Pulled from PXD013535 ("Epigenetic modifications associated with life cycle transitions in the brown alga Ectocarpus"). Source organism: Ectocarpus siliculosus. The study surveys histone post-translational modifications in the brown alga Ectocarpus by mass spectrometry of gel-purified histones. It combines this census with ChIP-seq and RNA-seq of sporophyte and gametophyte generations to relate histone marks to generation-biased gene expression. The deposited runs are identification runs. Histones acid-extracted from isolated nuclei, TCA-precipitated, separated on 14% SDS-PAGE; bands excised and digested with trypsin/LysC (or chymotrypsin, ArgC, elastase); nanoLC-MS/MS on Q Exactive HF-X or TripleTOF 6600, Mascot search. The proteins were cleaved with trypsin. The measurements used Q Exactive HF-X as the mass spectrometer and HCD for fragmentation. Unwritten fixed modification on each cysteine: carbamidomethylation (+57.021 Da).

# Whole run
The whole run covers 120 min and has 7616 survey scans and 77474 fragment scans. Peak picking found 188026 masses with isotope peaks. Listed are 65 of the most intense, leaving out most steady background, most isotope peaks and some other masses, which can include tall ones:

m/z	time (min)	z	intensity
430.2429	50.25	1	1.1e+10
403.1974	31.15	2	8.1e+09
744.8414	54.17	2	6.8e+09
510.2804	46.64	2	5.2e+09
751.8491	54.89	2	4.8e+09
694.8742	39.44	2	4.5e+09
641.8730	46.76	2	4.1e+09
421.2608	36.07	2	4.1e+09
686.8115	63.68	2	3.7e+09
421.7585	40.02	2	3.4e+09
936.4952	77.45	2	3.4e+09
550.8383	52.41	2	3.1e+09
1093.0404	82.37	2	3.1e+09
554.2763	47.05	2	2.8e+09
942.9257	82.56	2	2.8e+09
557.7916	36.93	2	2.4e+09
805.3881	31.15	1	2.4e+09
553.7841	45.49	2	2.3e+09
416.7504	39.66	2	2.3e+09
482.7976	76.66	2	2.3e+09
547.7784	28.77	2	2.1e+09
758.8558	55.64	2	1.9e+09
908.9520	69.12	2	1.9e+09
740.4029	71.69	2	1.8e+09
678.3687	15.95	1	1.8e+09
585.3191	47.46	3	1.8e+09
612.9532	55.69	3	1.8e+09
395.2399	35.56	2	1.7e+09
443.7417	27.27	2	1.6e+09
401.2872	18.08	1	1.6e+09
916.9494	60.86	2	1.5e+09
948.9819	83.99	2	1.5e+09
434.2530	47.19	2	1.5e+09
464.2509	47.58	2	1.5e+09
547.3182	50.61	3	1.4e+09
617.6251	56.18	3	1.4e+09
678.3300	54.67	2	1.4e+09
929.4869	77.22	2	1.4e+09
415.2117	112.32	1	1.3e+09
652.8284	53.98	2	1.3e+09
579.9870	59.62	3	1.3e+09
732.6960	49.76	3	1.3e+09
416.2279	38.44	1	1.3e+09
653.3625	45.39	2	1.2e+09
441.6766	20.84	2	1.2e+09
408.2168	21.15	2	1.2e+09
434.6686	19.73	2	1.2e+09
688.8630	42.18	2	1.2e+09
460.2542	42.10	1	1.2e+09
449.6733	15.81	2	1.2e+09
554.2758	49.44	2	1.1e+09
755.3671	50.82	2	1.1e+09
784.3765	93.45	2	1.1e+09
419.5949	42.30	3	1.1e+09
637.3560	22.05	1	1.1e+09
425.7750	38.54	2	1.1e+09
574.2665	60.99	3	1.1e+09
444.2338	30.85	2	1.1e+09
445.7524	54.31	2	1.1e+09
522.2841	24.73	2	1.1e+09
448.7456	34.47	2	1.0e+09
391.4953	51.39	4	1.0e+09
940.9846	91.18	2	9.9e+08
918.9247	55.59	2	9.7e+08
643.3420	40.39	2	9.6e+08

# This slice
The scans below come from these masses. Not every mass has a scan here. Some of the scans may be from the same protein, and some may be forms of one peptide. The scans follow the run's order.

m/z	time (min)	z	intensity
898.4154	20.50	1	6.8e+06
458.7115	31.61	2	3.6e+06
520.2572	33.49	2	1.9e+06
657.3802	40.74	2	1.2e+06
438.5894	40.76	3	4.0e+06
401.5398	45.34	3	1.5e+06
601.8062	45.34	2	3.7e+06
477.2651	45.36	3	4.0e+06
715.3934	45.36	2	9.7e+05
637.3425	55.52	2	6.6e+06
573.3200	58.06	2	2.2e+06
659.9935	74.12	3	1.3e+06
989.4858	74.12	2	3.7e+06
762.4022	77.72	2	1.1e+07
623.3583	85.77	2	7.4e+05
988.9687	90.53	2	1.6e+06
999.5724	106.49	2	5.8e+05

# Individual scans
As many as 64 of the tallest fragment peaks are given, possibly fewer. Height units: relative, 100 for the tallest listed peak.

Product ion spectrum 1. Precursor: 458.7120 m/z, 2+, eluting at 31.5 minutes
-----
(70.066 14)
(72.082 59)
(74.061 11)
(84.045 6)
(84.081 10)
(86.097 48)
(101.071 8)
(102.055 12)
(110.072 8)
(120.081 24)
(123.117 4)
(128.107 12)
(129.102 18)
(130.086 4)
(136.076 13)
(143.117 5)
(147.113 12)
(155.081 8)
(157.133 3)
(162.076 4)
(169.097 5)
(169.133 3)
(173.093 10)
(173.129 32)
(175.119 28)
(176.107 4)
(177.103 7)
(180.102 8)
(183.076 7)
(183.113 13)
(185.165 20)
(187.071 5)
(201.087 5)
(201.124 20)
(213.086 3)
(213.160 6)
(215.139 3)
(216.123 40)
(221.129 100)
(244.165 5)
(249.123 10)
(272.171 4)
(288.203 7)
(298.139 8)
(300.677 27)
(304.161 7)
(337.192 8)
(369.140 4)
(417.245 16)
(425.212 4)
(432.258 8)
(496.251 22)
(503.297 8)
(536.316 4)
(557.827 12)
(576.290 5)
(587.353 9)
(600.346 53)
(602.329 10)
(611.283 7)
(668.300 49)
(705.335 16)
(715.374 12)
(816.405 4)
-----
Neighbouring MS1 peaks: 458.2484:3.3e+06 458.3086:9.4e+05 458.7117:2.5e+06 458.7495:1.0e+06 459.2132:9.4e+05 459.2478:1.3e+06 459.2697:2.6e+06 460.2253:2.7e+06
Fragment annotation: 175.12 (y1+), 425.21 (y3+), 496.25 (y4+), 611.28 (y5+), 668.30 (y6+), 249.12 (b2+), 74.06 (a1+), 221.13 (a2+), 120.08 (immonium F), 136.08 (immonium Y)
Putative peptide: TFGDAYSR
Certainty: 99%
Not ruled out: none
From: Signal peptide peptidase (signal, D8LBW2)

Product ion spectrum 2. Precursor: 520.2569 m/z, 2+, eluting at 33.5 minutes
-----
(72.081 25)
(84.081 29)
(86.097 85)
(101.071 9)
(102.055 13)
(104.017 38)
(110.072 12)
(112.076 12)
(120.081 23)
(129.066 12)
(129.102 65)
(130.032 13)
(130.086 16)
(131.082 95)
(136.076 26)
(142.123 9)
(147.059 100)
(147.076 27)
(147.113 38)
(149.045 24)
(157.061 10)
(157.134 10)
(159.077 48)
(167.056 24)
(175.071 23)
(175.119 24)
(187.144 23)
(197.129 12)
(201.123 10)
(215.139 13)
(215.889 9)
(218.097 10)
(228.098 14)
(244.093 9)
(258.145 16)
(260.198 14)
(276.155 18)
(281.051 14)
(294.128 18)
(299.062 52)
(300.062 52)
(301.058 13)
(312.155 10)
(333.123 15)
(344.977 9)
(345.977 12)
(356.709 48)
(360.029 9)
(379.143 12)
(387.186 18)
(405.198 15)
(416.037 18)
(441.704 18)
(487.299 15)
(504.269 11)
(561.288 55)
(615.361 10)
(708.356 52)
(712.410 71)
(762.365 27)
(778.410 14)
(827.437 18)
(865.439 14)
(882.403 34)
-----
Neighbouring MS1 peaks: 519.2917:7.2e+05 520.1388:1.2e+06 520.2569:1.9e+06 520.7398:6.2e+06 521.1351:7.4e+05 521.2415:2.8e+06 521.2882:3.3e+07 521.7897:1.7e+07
Fragment annotation: 147.11 (y1+), 260.20 (y2+), 778.41 (y8+), 865.44 (y9+), 175.07 (b2+), 129.10 (y1-H2O+), 130.09 (y1-NH3+), 157.06 (b2-H2O+), 244.09 (b3-H2O+), 147.08 (a2+), 84.08 (immonium K-NH3), 86.10 (immonium L/I), 102.06 (immonium E), 120.08 (immonium F)
Putative peptide: SSSGGGFAEIK
Certainty: 90%
Not ruled out: none
From: Uncharacterized protein (Esi_0282_0032, D7FUZ4)

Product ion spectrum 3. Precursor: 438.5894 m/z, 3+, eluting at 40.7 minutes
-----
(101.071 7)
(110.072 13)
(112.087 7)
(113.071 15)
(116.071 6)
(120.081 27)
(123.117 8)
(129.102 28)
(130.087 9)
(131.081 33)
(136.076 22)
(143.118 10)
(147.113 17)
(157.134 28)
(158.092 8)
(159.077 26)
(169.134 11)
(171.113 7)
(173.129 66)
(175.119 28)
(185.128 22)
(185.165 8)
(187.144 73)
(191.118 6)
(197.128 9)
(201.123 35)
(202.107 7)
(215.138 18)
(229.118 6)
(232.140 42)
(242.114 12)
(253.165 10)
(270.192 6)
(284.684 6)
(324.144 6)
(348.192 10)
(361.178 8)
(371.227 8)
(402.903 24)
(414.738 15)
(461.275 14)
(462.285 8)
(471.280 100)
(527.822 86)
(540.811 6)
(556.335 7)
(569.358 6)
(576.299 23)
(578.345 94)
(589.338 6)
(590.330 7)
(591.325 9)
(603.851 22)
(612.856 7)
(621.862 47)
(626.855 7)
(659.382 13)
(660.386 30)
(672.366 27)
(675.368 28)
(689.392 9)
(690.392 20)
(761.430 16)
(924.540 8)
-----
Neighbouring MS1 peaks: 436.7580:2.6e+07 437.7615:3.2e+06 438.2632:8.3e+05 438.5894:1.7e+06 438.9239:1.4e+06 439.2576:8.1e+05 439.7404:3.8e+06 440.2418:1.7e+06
Fragment annotation: 175.12 (y1+), 232.14 (y2+), 672.37 (y6+), 414.74 (y7++), 471.28 (y8++), 527.82 (y9++), 578.35 (y10++), 621.86 (y11++), 159.08 (b2+), 158.09 (y1-NH3+), 612.86 (y11-H2O++), 242.11 (b3-H2O+), 131.08 (a2+), 187.14 (int(TL-CO)), 197.13 (int(TL-H2O)), 215.14 (int(TL)), 270.19 (int(LR)), 112.09 (immonium R-NH3)
Putative peptide: ASTLLRPTLEGR
Certainty: 99%
Not ruled out: none
From: Signal peptide peptidase (signal, D8LBW2)

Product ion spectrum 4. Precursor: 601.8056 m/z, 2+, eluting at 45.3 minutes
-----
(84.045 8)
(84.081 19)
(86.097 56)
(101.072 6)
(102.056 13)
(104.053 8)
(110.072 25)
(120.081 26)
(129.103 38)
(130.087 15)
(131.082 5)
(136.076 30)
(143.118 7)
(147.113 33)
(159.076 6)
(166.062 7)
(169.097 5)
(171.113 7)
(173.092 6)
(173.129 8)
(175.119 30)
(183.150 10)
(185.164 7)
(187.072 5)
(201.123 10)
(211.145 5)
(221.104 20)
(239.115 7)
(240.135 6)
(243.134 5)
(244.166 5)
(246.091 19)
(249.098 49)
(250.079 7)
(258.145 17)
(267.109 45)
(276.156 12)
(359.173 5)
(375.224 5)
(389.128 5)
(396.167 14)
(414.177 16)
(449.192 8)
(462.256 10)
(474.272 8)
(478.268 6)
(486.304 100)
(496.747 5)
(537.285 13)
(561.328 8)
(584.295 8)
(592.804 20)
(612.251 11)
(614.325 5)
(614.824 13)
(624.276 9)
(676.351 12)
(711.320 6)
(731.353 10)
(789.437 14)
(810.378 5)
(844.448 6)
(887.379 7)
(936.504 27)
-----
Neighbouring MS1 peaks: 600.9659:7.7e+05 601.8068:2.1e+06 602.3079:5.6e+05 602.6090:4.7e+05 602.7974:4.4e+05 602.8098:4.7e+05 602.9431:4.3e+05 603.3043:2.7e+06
Fragment annotation: 147.11 (y1+), 276.16 (y2+), 375.22 (y3+), 462.26 (y4+), 561.33 (y5+), 676.35 (y6+), 789.44 (y7+), 936.50 (y8+), 537.29 (y9++), 267.11 (b2+), 414.18 (b3+), 129.10 (y1-H2O+), 130.09 (y1-NH3+), 258.15 (y2-H2O+), 249.10 (b2-H2O+), 396.17 (b3-H2O+), 624.28 (b5-H2O+), 810.38 (b7-H2O+), 102.06 (a1+), 239.12 (a2+), 592.80 (precursor-H2O++), 84.05 (immonium E-H2O), 84.08 (immonium K-NH3), 86.10 (immonium L/I), 110.07 (immonium H), 120.08 (immonium F)
Putative peptide: EHFLDVSVEK
Certainty: 99%
Not ruled out: none
From: Signal peptide peptidase (signal, D8LBW2)

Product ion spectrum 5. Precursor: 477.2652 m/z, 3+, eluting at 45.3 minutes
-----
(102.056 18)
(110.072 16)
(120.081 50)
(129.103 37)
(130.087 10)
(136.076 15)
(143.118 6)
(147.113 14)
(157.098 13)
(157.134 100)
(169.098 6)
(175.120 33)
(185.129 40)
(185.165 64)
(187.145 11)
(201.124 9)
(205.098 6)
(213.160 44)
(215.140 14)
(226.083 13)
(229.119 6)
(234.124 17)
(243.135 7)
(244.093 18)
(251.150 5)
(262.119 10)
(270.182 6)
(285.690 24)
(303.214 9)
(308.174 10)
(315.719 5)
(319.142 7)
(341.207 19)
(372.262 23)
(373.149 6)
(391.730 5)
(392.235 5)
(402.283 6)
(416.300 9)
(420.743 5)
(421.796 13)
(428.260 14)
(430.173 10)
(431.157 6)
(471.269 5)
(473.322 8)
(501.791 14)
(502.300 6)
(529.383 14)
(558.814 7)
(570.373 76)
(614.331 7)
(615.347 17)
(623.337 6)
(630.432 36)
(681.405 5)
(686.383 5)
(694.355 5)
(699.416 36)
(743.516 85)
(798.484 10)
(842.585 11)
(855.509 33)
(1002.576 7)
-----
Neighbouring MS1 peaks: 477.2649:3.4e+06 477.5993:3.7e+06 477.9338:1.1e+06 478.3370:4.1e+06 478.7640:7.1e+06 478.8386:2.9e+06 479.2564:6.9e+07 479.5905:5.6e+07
Fragment annotation: 175.12 (y1+), 303.21 (y2+), 402.28 (y3+), 473.32 (y4+), 570.37 (y5+), 285.69 (y5++), 699.42 (y6+), 798.48 (y7+), 855.51 (y8+), 428.26 (y8++), 1002.58 (y9+), 501.79 (y9++), 558.81 (y10++), 623.34 (y11++), 185.13 (b2+), 681.41 (y6-H2O+), 341.21 (y6-H2O++), 614.33 (y11-H2O++), 157.13 (a2+), 129.10 (int(GV-CO)), 157.10 (int(GV)), 169.10 (int(PA)), 201.12 (int(VE-CO)), 205.10 (int(FG)), 215.14 (int(LE-CO)), 226.08 (int(EN-H2O)), 229.12 (int(VE)), 234.12 (int(NF-CO)), 243.14 (int(LE)), 244.09 (int(EN)), 262.12 (int(NF)), 319.14 (int(NFG)), 102.06 (immonium E), 120.08 (immonium F)
Putative peptide: ALENFGVEPAVKR
Certainty: 99%
Not ruled out: none
From: Signal peptide peptidase (signal, D8LBW2)

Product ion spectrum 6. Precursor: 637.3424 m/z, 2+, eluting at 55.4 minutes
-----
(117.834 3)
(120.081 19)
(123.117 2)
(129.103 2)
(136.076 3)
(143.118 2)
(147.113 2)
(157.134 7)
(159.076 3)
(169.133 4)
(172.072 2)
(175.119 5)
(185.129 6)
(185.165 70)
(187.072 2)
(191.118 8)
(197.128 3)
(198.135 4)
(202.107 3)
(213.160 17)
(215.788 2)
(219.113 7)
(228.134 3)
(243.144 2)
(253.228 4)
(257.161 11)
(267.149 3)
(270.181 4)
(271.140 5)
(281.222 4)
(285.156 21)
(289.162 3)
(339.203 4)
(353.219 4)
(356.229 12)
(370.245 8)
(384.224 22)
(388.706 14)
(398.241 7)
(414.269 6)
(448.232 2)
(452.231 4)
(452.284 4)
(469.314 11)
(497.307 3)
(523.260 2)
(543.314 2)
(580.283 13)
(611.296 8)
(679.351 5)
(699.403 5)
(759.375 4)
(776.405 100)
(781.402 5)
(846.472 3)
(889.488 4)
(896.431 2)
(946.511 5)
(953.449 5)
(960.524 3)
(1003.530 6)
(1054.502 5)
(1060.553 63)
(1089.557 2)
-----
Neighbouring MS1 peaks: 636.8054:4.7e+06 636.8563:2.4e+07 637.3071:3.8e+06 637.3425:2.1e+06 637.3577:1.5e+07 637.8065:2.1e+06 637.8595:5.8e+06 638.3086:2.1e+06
Relative to scan 5, this peptide measures about 156.10 Da lighter. The peaks in common include that scan's b2+. Shifted by that mass: that scan's y2+ to 147.11 (y1+ here), y5+ to 414.27 (y4+ here), y6+ to 543.31 (y5+ here), y8+ to 699.40 (y7+ here), y9+ to 846.47 (y8+ here).
Fragment annotation: 147.11 (y1+), 414.27 (y4+), 543.31 (y5+), 699.40 (y7+), 846.47 (y8+), 960.52 (y9+), 1089.56 (y10+), 185.13 (b2+), 129.10 (y1-H2O+), 157.13 (a2+), 120.08 (immonium F)
Putative peptide: ALENFGVEPAVK
Certainty: 90%
Not ruled out: none
From: Signal peptide peptidase (signal, D8LBW2)
Probable second peptide in the scan: VIGGGLPVGAYGGR, 2+, precursor 636.86. Ions: 175.12 (y1+), 213.16 (b2+), 270.18 (b3+), 289.16 (y3+), 384.22 (b5+), 497.31 (b6+), 523.26 (y5+), 580.28 (y6+), 679.35 (y7+), 776.41 (y8+), 889.49 (y9+), 946.51 (y10+), 1003.53 (y11+), 1060.55 (y12+)

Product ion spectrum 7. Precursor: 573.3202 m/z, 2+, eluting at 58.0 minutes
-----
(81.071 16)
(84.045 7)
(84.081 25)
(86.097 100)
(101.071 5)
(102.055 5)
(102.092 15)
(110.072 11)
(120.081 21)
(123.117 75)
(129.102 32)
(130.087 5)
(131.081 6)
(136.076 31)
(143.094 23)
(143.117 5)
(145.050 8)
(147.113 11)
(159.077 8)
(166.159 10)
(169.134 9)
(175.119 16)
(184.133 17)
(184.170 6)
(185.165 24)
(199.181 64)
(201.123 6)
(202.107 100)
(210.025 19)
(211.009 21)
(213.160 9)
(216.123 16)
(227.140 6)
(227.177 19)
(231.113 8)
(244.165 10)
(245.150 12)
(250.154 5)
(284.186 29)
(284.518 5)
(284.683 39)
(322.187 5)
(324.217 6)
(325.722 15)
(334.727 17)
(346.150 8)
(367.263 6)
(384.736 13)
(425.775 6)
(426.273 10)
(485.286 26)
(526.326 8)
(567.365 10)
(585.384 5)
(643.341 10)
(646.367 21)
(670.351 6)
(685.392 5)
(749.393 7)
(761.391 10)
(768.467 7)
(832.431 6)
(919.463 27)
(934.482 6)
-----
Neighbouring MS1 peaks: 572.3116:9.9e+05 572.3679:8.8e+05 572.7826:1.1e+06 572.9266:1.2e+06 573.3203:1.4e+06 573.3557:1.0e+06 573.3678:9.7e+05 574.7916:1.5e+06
Fragment annotation: 175.12 (y1+), 322.19 (y2+), 646.37 (y6+), 761.39 (y7+), 832.43 (y8+), 919.46 (y9+), 227.18 (b2+), 199.18 (a2+), 86.10 (immonium L/I), 120.08 (immonium F)
Putative peptide: LLSADGPAVFR
Certainty: 99%
Not ruled out: none
From: Uncharacterized protein (Esi_0282_0032, D7FUZ4)

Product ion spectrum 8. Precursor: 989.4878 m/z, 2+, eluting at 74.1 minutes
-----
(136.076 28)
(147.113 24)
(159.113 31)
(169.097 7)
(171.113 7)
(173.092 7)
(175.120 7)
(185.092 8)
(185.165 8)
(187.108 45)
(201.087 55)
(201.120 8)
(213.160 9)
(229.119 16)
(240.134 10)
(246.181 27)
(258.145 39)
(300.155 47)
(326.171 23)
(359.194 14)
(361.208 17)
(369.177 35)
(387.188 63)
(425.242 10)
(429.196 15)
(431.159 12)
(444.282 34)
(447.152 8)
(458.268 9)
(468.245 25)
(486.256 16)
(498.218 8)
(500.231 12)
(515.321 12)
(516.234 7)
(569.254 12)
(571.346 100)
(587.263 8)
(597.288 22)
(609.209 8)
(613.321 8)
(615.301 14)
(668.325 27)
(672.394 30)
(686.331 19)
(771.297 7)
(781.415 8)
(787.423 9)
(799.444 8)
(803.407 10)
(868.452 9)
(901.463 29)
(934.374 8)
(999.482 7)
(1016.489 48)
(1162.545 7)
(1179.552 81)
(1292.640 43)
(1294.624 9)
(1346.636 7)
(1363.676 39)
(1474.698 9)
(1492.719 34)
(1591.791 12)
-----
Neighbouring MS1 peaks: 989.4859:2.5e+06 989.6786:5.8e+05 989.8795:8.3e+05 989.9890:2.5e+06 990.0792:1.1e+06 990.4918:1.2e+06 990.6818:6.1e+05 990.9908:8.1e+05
Fragment annotation: 147.11 (y1+), 246.18 (y2+), 361.21 (y3+), 571.35 (y5+), 672.39 (y6+), 787.42 (y7+), 901.46 (y8+), 1016.49 (y9+), 1179.55 (y10+), 1292.64 (y11+), 1363.68 (y12+), 1492.72 (y13+), 1591.79 (y14+), 187.11 (b2+), 258.15 (b3+), 387.19 (b4+), 486.26 (b5+), 615.30 (b6+), 686.33 (b7+), 500.23 (y9-NH3++), 1474.70 (y13-H2O+), 169.10 (b2-H2O+), 240.13 (b3-H2O+), 369.18 (b4-H2O+), 468.25 (b5-H2O+), 597.29 (b6-H2O+), 668.33 (b7-H2O+), 781.42 (b8-H2O+), 159.11 (a2+), 359.19 (a4+), 171.11 (int(VA)), 173.09 (int(AE-CO)), 201.09 (int(AE)), 229.12 (int(EV)), 300.16 (int(VAE)), 326.17 (int(PLD)), 425.24 (int(PLDV)), 429.20 (int(AEVE)), 136.08 (immonium Y)
Putative peptide: SVAEVEALYDNDTPLDVK
Certainty: 99%
Not ruled out: none
From: Signal peptide peptidase (signal, D8LBW2)

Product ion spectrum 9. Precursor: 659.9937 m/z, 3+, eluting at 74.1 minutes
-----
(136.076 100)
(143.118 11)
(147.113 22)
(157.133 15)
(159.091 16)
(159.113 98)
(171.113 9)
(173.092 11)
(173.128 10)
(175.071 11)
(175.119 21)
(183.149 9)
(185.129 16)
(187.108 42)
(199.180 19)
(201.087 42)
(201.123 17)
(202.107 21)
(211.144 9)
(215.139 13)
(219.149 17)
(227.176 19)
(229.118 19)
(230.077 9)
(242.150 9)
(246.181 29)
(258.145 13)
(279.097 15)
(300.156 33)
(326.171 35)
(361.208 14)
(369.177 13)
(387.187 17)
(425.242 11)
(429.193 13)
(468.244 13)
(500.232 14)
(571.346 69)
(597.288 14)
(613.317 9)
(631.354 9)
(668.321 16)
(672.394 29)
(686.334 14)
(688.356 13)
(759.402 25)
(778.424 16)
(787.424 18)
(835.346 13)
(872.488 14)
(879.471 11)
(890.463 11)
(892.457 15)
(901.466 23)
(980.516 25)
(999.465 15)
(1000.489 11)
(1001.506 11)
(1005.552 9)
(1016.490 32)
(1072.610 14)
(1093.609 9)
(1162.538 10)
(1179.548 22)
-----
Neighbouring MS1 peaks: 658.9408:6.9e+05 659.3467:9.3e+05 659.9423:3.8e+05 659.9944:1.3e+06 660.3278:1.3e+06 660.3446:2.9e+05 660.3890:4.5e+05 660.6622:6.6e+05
The same neutral mass as scan 8, in a different charge state and at about the same time. Recurring here: scan 8's y2+, y3+, y5+, y6+, y7+, y8+, y9+ and y10+.
Fragment annotation: 147.11 (y1+), 246.18 (y2+), 361.21 (y3+), 571.35 (y5+), 672.39 (y6+), 787.42 (y7+), 901.47 (y8+), 1016.49 (y9+), 1179.55 (y10+), 187.11 (b2+), 258.15 (b3+), 387.19 (b4+), 686.33 (b7+), 999.47 (y9-NH3+), 500.23 (y9-NH3++), 369.18 (b4-H2O+), 468.24 (b5-H2O+), 597.29 (b6-H2O+), 668.32 (b7-H2O+), 159.11 (a2+), 143.12 (int(VA-CO)), 157.13 (int(AL-CO)), 171.11 (int(VA)), 173.09 (int(AE-CO)), 183.15 (int(PL-CO)), 185.13 (int(AL)), 201.09 (int(AE)), 201.12 (int(EV-CO)), 211.14 (int(PL)), 229.12 (int(EV)), 230.08 (int(DN)), 279.10 (int(YD)), 300.16 (int(VAE)), 326.17 (int(PLD)), 425.24 (int(PLDV)), 136.08 (immonium Y)
Putative peptide: SVAEVEALYDNDTPLDVK
Certainty: 99%
Not ruled out: none
From: Signal peptide peptidase (signal, D8LBW2)

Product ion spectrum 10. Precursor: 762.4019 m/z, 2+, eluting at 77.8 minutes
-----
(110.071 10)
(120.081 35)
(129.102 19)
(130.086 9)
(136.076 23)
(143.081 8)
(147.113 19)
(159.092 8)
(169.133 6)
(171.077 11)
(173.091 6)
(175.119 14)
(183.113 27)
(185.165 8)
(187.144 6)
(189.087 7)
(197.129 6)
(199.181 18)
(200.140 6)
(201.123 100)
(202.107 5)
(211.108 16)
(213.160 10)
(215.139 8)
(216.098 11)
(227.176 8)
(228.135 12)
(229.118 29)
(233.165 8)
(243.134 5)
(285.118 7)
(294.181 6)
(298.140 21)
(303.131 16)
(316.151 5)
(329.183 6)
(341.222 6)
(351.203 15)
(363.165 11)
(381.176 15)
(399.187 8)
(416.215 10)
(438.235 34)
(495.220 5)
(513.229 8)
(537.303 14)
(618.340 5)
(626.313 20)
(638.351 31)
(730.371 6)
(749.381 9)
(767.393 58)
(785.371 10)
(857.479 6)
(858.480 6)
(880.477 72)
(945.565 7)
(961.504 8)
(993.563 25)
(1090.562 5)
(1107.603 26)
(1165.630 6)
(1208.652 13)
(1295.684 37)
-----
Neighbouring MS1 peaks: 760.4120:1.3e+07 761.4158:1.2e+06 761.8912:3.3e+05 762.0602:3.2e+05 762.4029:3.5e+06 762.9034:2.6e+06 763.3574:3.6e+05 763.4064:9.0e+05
Fragment annotation: 147.11 (y1+), 294.18 (y2+), 351.20 (y3+), 438.24 (y4+), 537.30 (y5+), 638.35 (y6+), 767.39 (y7+), 880.48 (y8+), 993.56 (y9+), 1107.60 (y10+), 1208.65 (y11+), 1295.68 (y12+), 229.12 (b2+), 316.15 (b3+), 129.10 (y1-H2O+), 130.09 (y1-NH3+), 749.38 (y7-H2O+), 211.11 (b2-H2O+), 298.14 (b3-H2O+), 399.19 (b4-H2O+), 513.23 (b5-H2O+), 626.31 (b6-H2O+), 201.12 (a2+), 171.08 (int(ST-H2O)), 189.09 (int(ST)), 199.18 (int(LL-CO)), 200.14 (int(NL-CO)), 215.14 (int(LE-CO)), 216.10 (int(TN)), 227.18 (int(LL)), 228.14 (int(NL)), 243.13 (int(LE)), 285.12 (int(STN-H2O)), 303.13 (int(STN)), 329.18 (int(TNL)), 416.22 (int(STNL)), 120.08 (immonium F)
Putative peptide: EVSTNLLETVSGFK
Certainty: 99%
Not ruled out: none
From: Signal peptide peptidase (signal, D8LBW2)

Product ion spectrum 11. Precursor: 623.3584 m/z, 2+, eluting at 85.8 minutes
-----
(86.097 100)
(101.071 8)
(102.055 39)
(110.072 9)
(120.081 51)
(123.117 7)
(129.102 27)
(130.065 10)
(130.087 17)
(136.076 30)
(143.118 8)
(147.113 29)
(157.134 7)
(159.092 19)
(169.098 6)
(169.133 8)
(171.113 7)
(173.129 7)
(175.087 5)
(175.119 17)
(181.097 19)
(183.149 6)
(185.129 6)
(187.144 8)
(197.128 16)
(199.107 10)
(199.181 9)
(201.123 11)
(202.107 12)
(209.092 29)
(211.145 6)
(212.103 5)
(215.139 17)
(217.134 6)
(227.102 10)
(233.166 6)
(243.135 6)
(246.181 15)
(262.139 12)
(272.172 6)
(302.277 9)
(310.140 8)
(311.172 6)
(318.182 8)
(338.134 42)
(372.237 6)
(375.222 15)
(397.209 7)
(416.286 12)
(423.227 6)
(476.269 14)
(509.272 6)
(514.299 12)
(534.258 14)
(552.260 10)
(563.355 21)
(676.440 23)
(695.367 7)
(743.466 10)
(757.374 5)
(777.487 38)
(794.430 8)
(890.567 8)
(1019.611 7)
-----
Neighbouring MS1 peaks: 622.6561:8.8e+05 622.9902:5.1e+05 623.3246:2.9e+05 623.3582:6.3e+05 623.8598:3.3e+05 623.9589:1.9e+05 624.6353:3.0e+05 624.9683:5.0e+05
Fragment annotation: 147.11 (y1+), 246.18 (y2+), 416.29 (y4+), 563.36 (y5+), 676.44 (y6+), 777.49 (y7+), 890.57 (y8+), 1019.61 (y9+), 227.10 (b2+), 129.10 (y1-H2O+), 130.09 (y1-NH3+), 209.09 (b2-H2O+), 338.13 (b3-H2O+), 102.06 (a1+), 199.11 (a2+), 143.12 (int(GL-CO)), 171.11 (int(GL)), 187.14 (int(LT-CO)), 197.13 (int(LT-H2O)), 215.14 (int(LT)), 243.14 (int(EL)), 318.18 (int(LFG)), 86.10 (immonium L/I), 120.08 (immonium F)
Putative peptide: EPELTLFGLVK
Certainty: 99%
Not ruled out: none
From: Signal peptide peptidase (signal, D8LBW2)

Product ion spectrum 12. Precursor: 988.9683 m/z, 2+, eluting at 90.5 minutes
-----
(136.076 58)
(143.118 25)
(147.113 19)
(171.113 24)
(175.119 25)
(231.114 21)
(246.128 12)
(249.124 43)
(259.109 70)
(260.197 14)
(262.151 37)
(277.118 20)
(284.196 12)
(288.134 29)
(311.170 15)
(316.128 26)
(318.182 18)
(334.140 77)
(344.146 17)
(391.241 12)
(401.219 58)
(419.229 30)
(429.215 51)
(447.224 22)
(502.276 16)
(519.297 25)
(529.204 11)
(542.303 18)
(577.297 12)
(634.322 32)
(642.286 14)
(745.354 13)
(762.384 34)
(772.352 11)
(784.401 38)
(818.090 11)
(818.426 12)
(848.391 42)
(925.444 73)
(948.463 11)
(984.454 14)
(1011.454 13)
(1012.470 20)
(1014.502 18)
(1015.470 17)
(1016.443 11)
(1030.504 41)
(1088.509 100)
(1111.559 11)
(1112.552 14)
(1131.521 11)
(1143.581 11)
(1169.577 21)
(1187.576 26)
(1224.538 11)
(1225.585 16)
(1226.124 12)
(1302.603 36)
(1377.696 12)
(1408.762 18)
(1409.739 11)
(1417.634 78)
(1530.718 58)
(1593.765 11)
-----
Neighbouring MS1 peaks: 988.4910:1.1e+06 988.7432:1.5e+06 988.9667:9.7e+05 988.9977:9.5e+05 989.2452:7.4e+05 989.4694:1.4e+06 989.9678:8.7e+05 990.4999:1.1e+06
Fragment annotation: 147.11 (y1+), 260.20 (y2+), 391.24 (y3+), 519.30 (y4+), 634.32 (y5+), 762.38 (y6+), 925.44 (y7+), 1088.51 (y8+), 1187.58 (y9+), 1302.60 (y10+), 1417.63 (y11+), 1530.72 (y12+), 277.12 (b2+), 334.14 (b3+), 447.22 (b4+), 745.35 (y6-NH3+), 259.11 (b2-H2O+), 316.13 (b3-H2O+), 429.22 (b4-H2O+), 542.30 (b5-H2O+), 772.35 (b7-H2O+), 249.12 (a2+), 419.23 (a4+), 143.12 (int(GL-CO)), 171.11 (int(GL)), 284.20 (int(GLL)), 318.18 (int(FGL)), 344.15 (int(LDD)), 136.08 (immonium Y)
Putative peptide: EFGLLDDVYYQDQMLK
Certainty: 99%
Not ruled out: none
From: Signal peptide peptidase (signal, D8LBW2)

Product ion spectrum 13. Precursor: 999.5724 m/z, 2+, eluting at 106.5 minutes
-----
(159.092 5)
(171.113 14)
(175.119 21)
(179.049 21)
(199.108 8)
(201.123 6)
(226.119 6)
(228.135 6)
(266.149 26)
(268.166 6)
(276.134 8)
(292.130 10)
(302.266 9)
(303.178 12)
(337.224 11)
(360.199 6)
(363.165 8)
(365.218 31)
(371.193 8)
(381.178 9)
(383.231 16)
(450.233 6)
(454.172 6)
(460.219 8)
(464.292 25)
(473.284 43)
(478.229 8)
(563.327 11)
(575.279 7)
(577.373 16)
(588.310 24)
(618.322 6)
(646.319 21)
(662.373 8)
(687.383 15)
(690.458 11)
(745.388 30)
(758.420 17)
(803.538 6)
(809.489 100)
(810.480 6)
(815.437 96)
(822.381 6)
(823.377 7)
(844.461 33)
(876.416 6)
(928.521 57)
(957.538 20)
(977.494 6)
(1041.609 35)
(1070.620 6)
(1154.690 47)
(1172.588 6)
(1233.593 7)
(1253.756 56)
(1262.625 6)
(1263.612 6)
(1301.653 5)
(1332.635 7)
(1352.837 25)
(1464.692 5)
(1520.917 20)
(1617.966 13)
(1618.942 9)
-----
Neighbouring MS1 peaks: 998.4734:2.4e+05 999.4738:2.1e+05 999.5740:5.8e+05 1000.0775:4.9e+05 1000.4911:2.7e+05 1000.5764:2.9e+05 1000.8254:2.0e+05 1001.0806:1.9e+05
Fragment annotation: 175.12 (y1+), 303.18 (y2+), 473.28 (y4+), 588.31 (y5+), 687.38 (y6+), 758.42 (y7+), 815.44 (y8+), 928.52 (y9+), 1041.61 (y10+), 1154.69 (y11+), 1253.76 (y12+), 1352.84 (y13+), 1520.92 (y15+), 1617.97 (y16+), 809.49 (y16++), 381.18 (b4+), 478.23 (b5+), 575.28 (b6+), 646.32 (b7+), 745.39 (b8+), 844.46 (b9+), 957.54 (b10+), 1070.62 (b11+), 363.17 (b4-H2O+), 460.22 (b5-H2O+), 450.23 (a5+), 618.32 (a7+), 171.11 (int(AV)), 199.11 (int(PT)), 228.14 (int(GAV)), 266.15 (int(PPA)), 268.17 (int(PAV)), 365.22 (int(PPAV)), 577.37 (int(PPAVVL))
Putative peptide: [Gln->pyro-Glu]-QAPTPPAVVLLLGAVDGIQR
Certainty: 99%
Not ruled out: none
From: Uncharacterized protein (Esi_0282_0032, D7FUZ4)

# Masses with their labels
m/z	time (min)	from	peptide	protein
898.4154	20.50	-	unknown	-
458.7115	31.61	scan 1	TFGDAYSR	signal
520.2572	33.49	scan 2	SSSGGGFAEIK	Uncharacterized protein (D7FUZ4)
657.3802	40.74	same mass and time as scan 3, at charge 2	ASTLLRPTLEGR	signal
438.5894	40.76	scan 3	ASTLLRPTLEGR	signal
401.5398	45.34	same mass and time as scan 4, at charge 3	EHFLDVSVEK	signal
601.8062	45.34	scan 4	EHFLDVSVEK	signal
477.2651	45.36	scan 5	ALENFGVEPAVKR	signal
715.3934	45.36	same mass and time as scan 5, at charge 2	ALENFGVEPAVKR	signal
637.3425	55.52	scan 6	ALENFGVEPAVK	signal
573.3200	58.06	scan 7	LLSADGPAVFR	Uncharacterized protein (D7FUZ4)
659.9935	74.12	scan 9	SVAEVEALYDNDTPLDVK	signal
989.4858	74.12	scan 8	SVAEVEALYDNDTPLDVK	signal
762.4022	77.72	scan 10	EVSTNLLETVSGFK	signal
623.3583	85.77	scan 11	EPELTLFGLVK	signal
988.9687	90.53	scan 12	EFGLLDDVYYQDQMLK	signal
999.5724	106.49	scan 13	[Gln->pyro-Glu]-QAPTPPAVVLLLGAVDGIQR	Uncharacterized protein (D7FUZ4)

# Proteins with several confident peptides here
- Scans 1, 3, 4, 5, 6, 8, 9, 10, 11 and 12: 9 peptides of Signal peptide peptidase (signal, D8LBW2). These scans cover residues 138-159, 207-217, 307-319, 325-332, 341-354, 365-382 and 386-401 of its 915 residues.
- Scans 2, 7 and 13: 3 peptides of Uncharacterized protein (Esi_0282_0032, D7FUZ4). These scans cover residues 16-26, 119-129 and 299-318 of its 517 residues.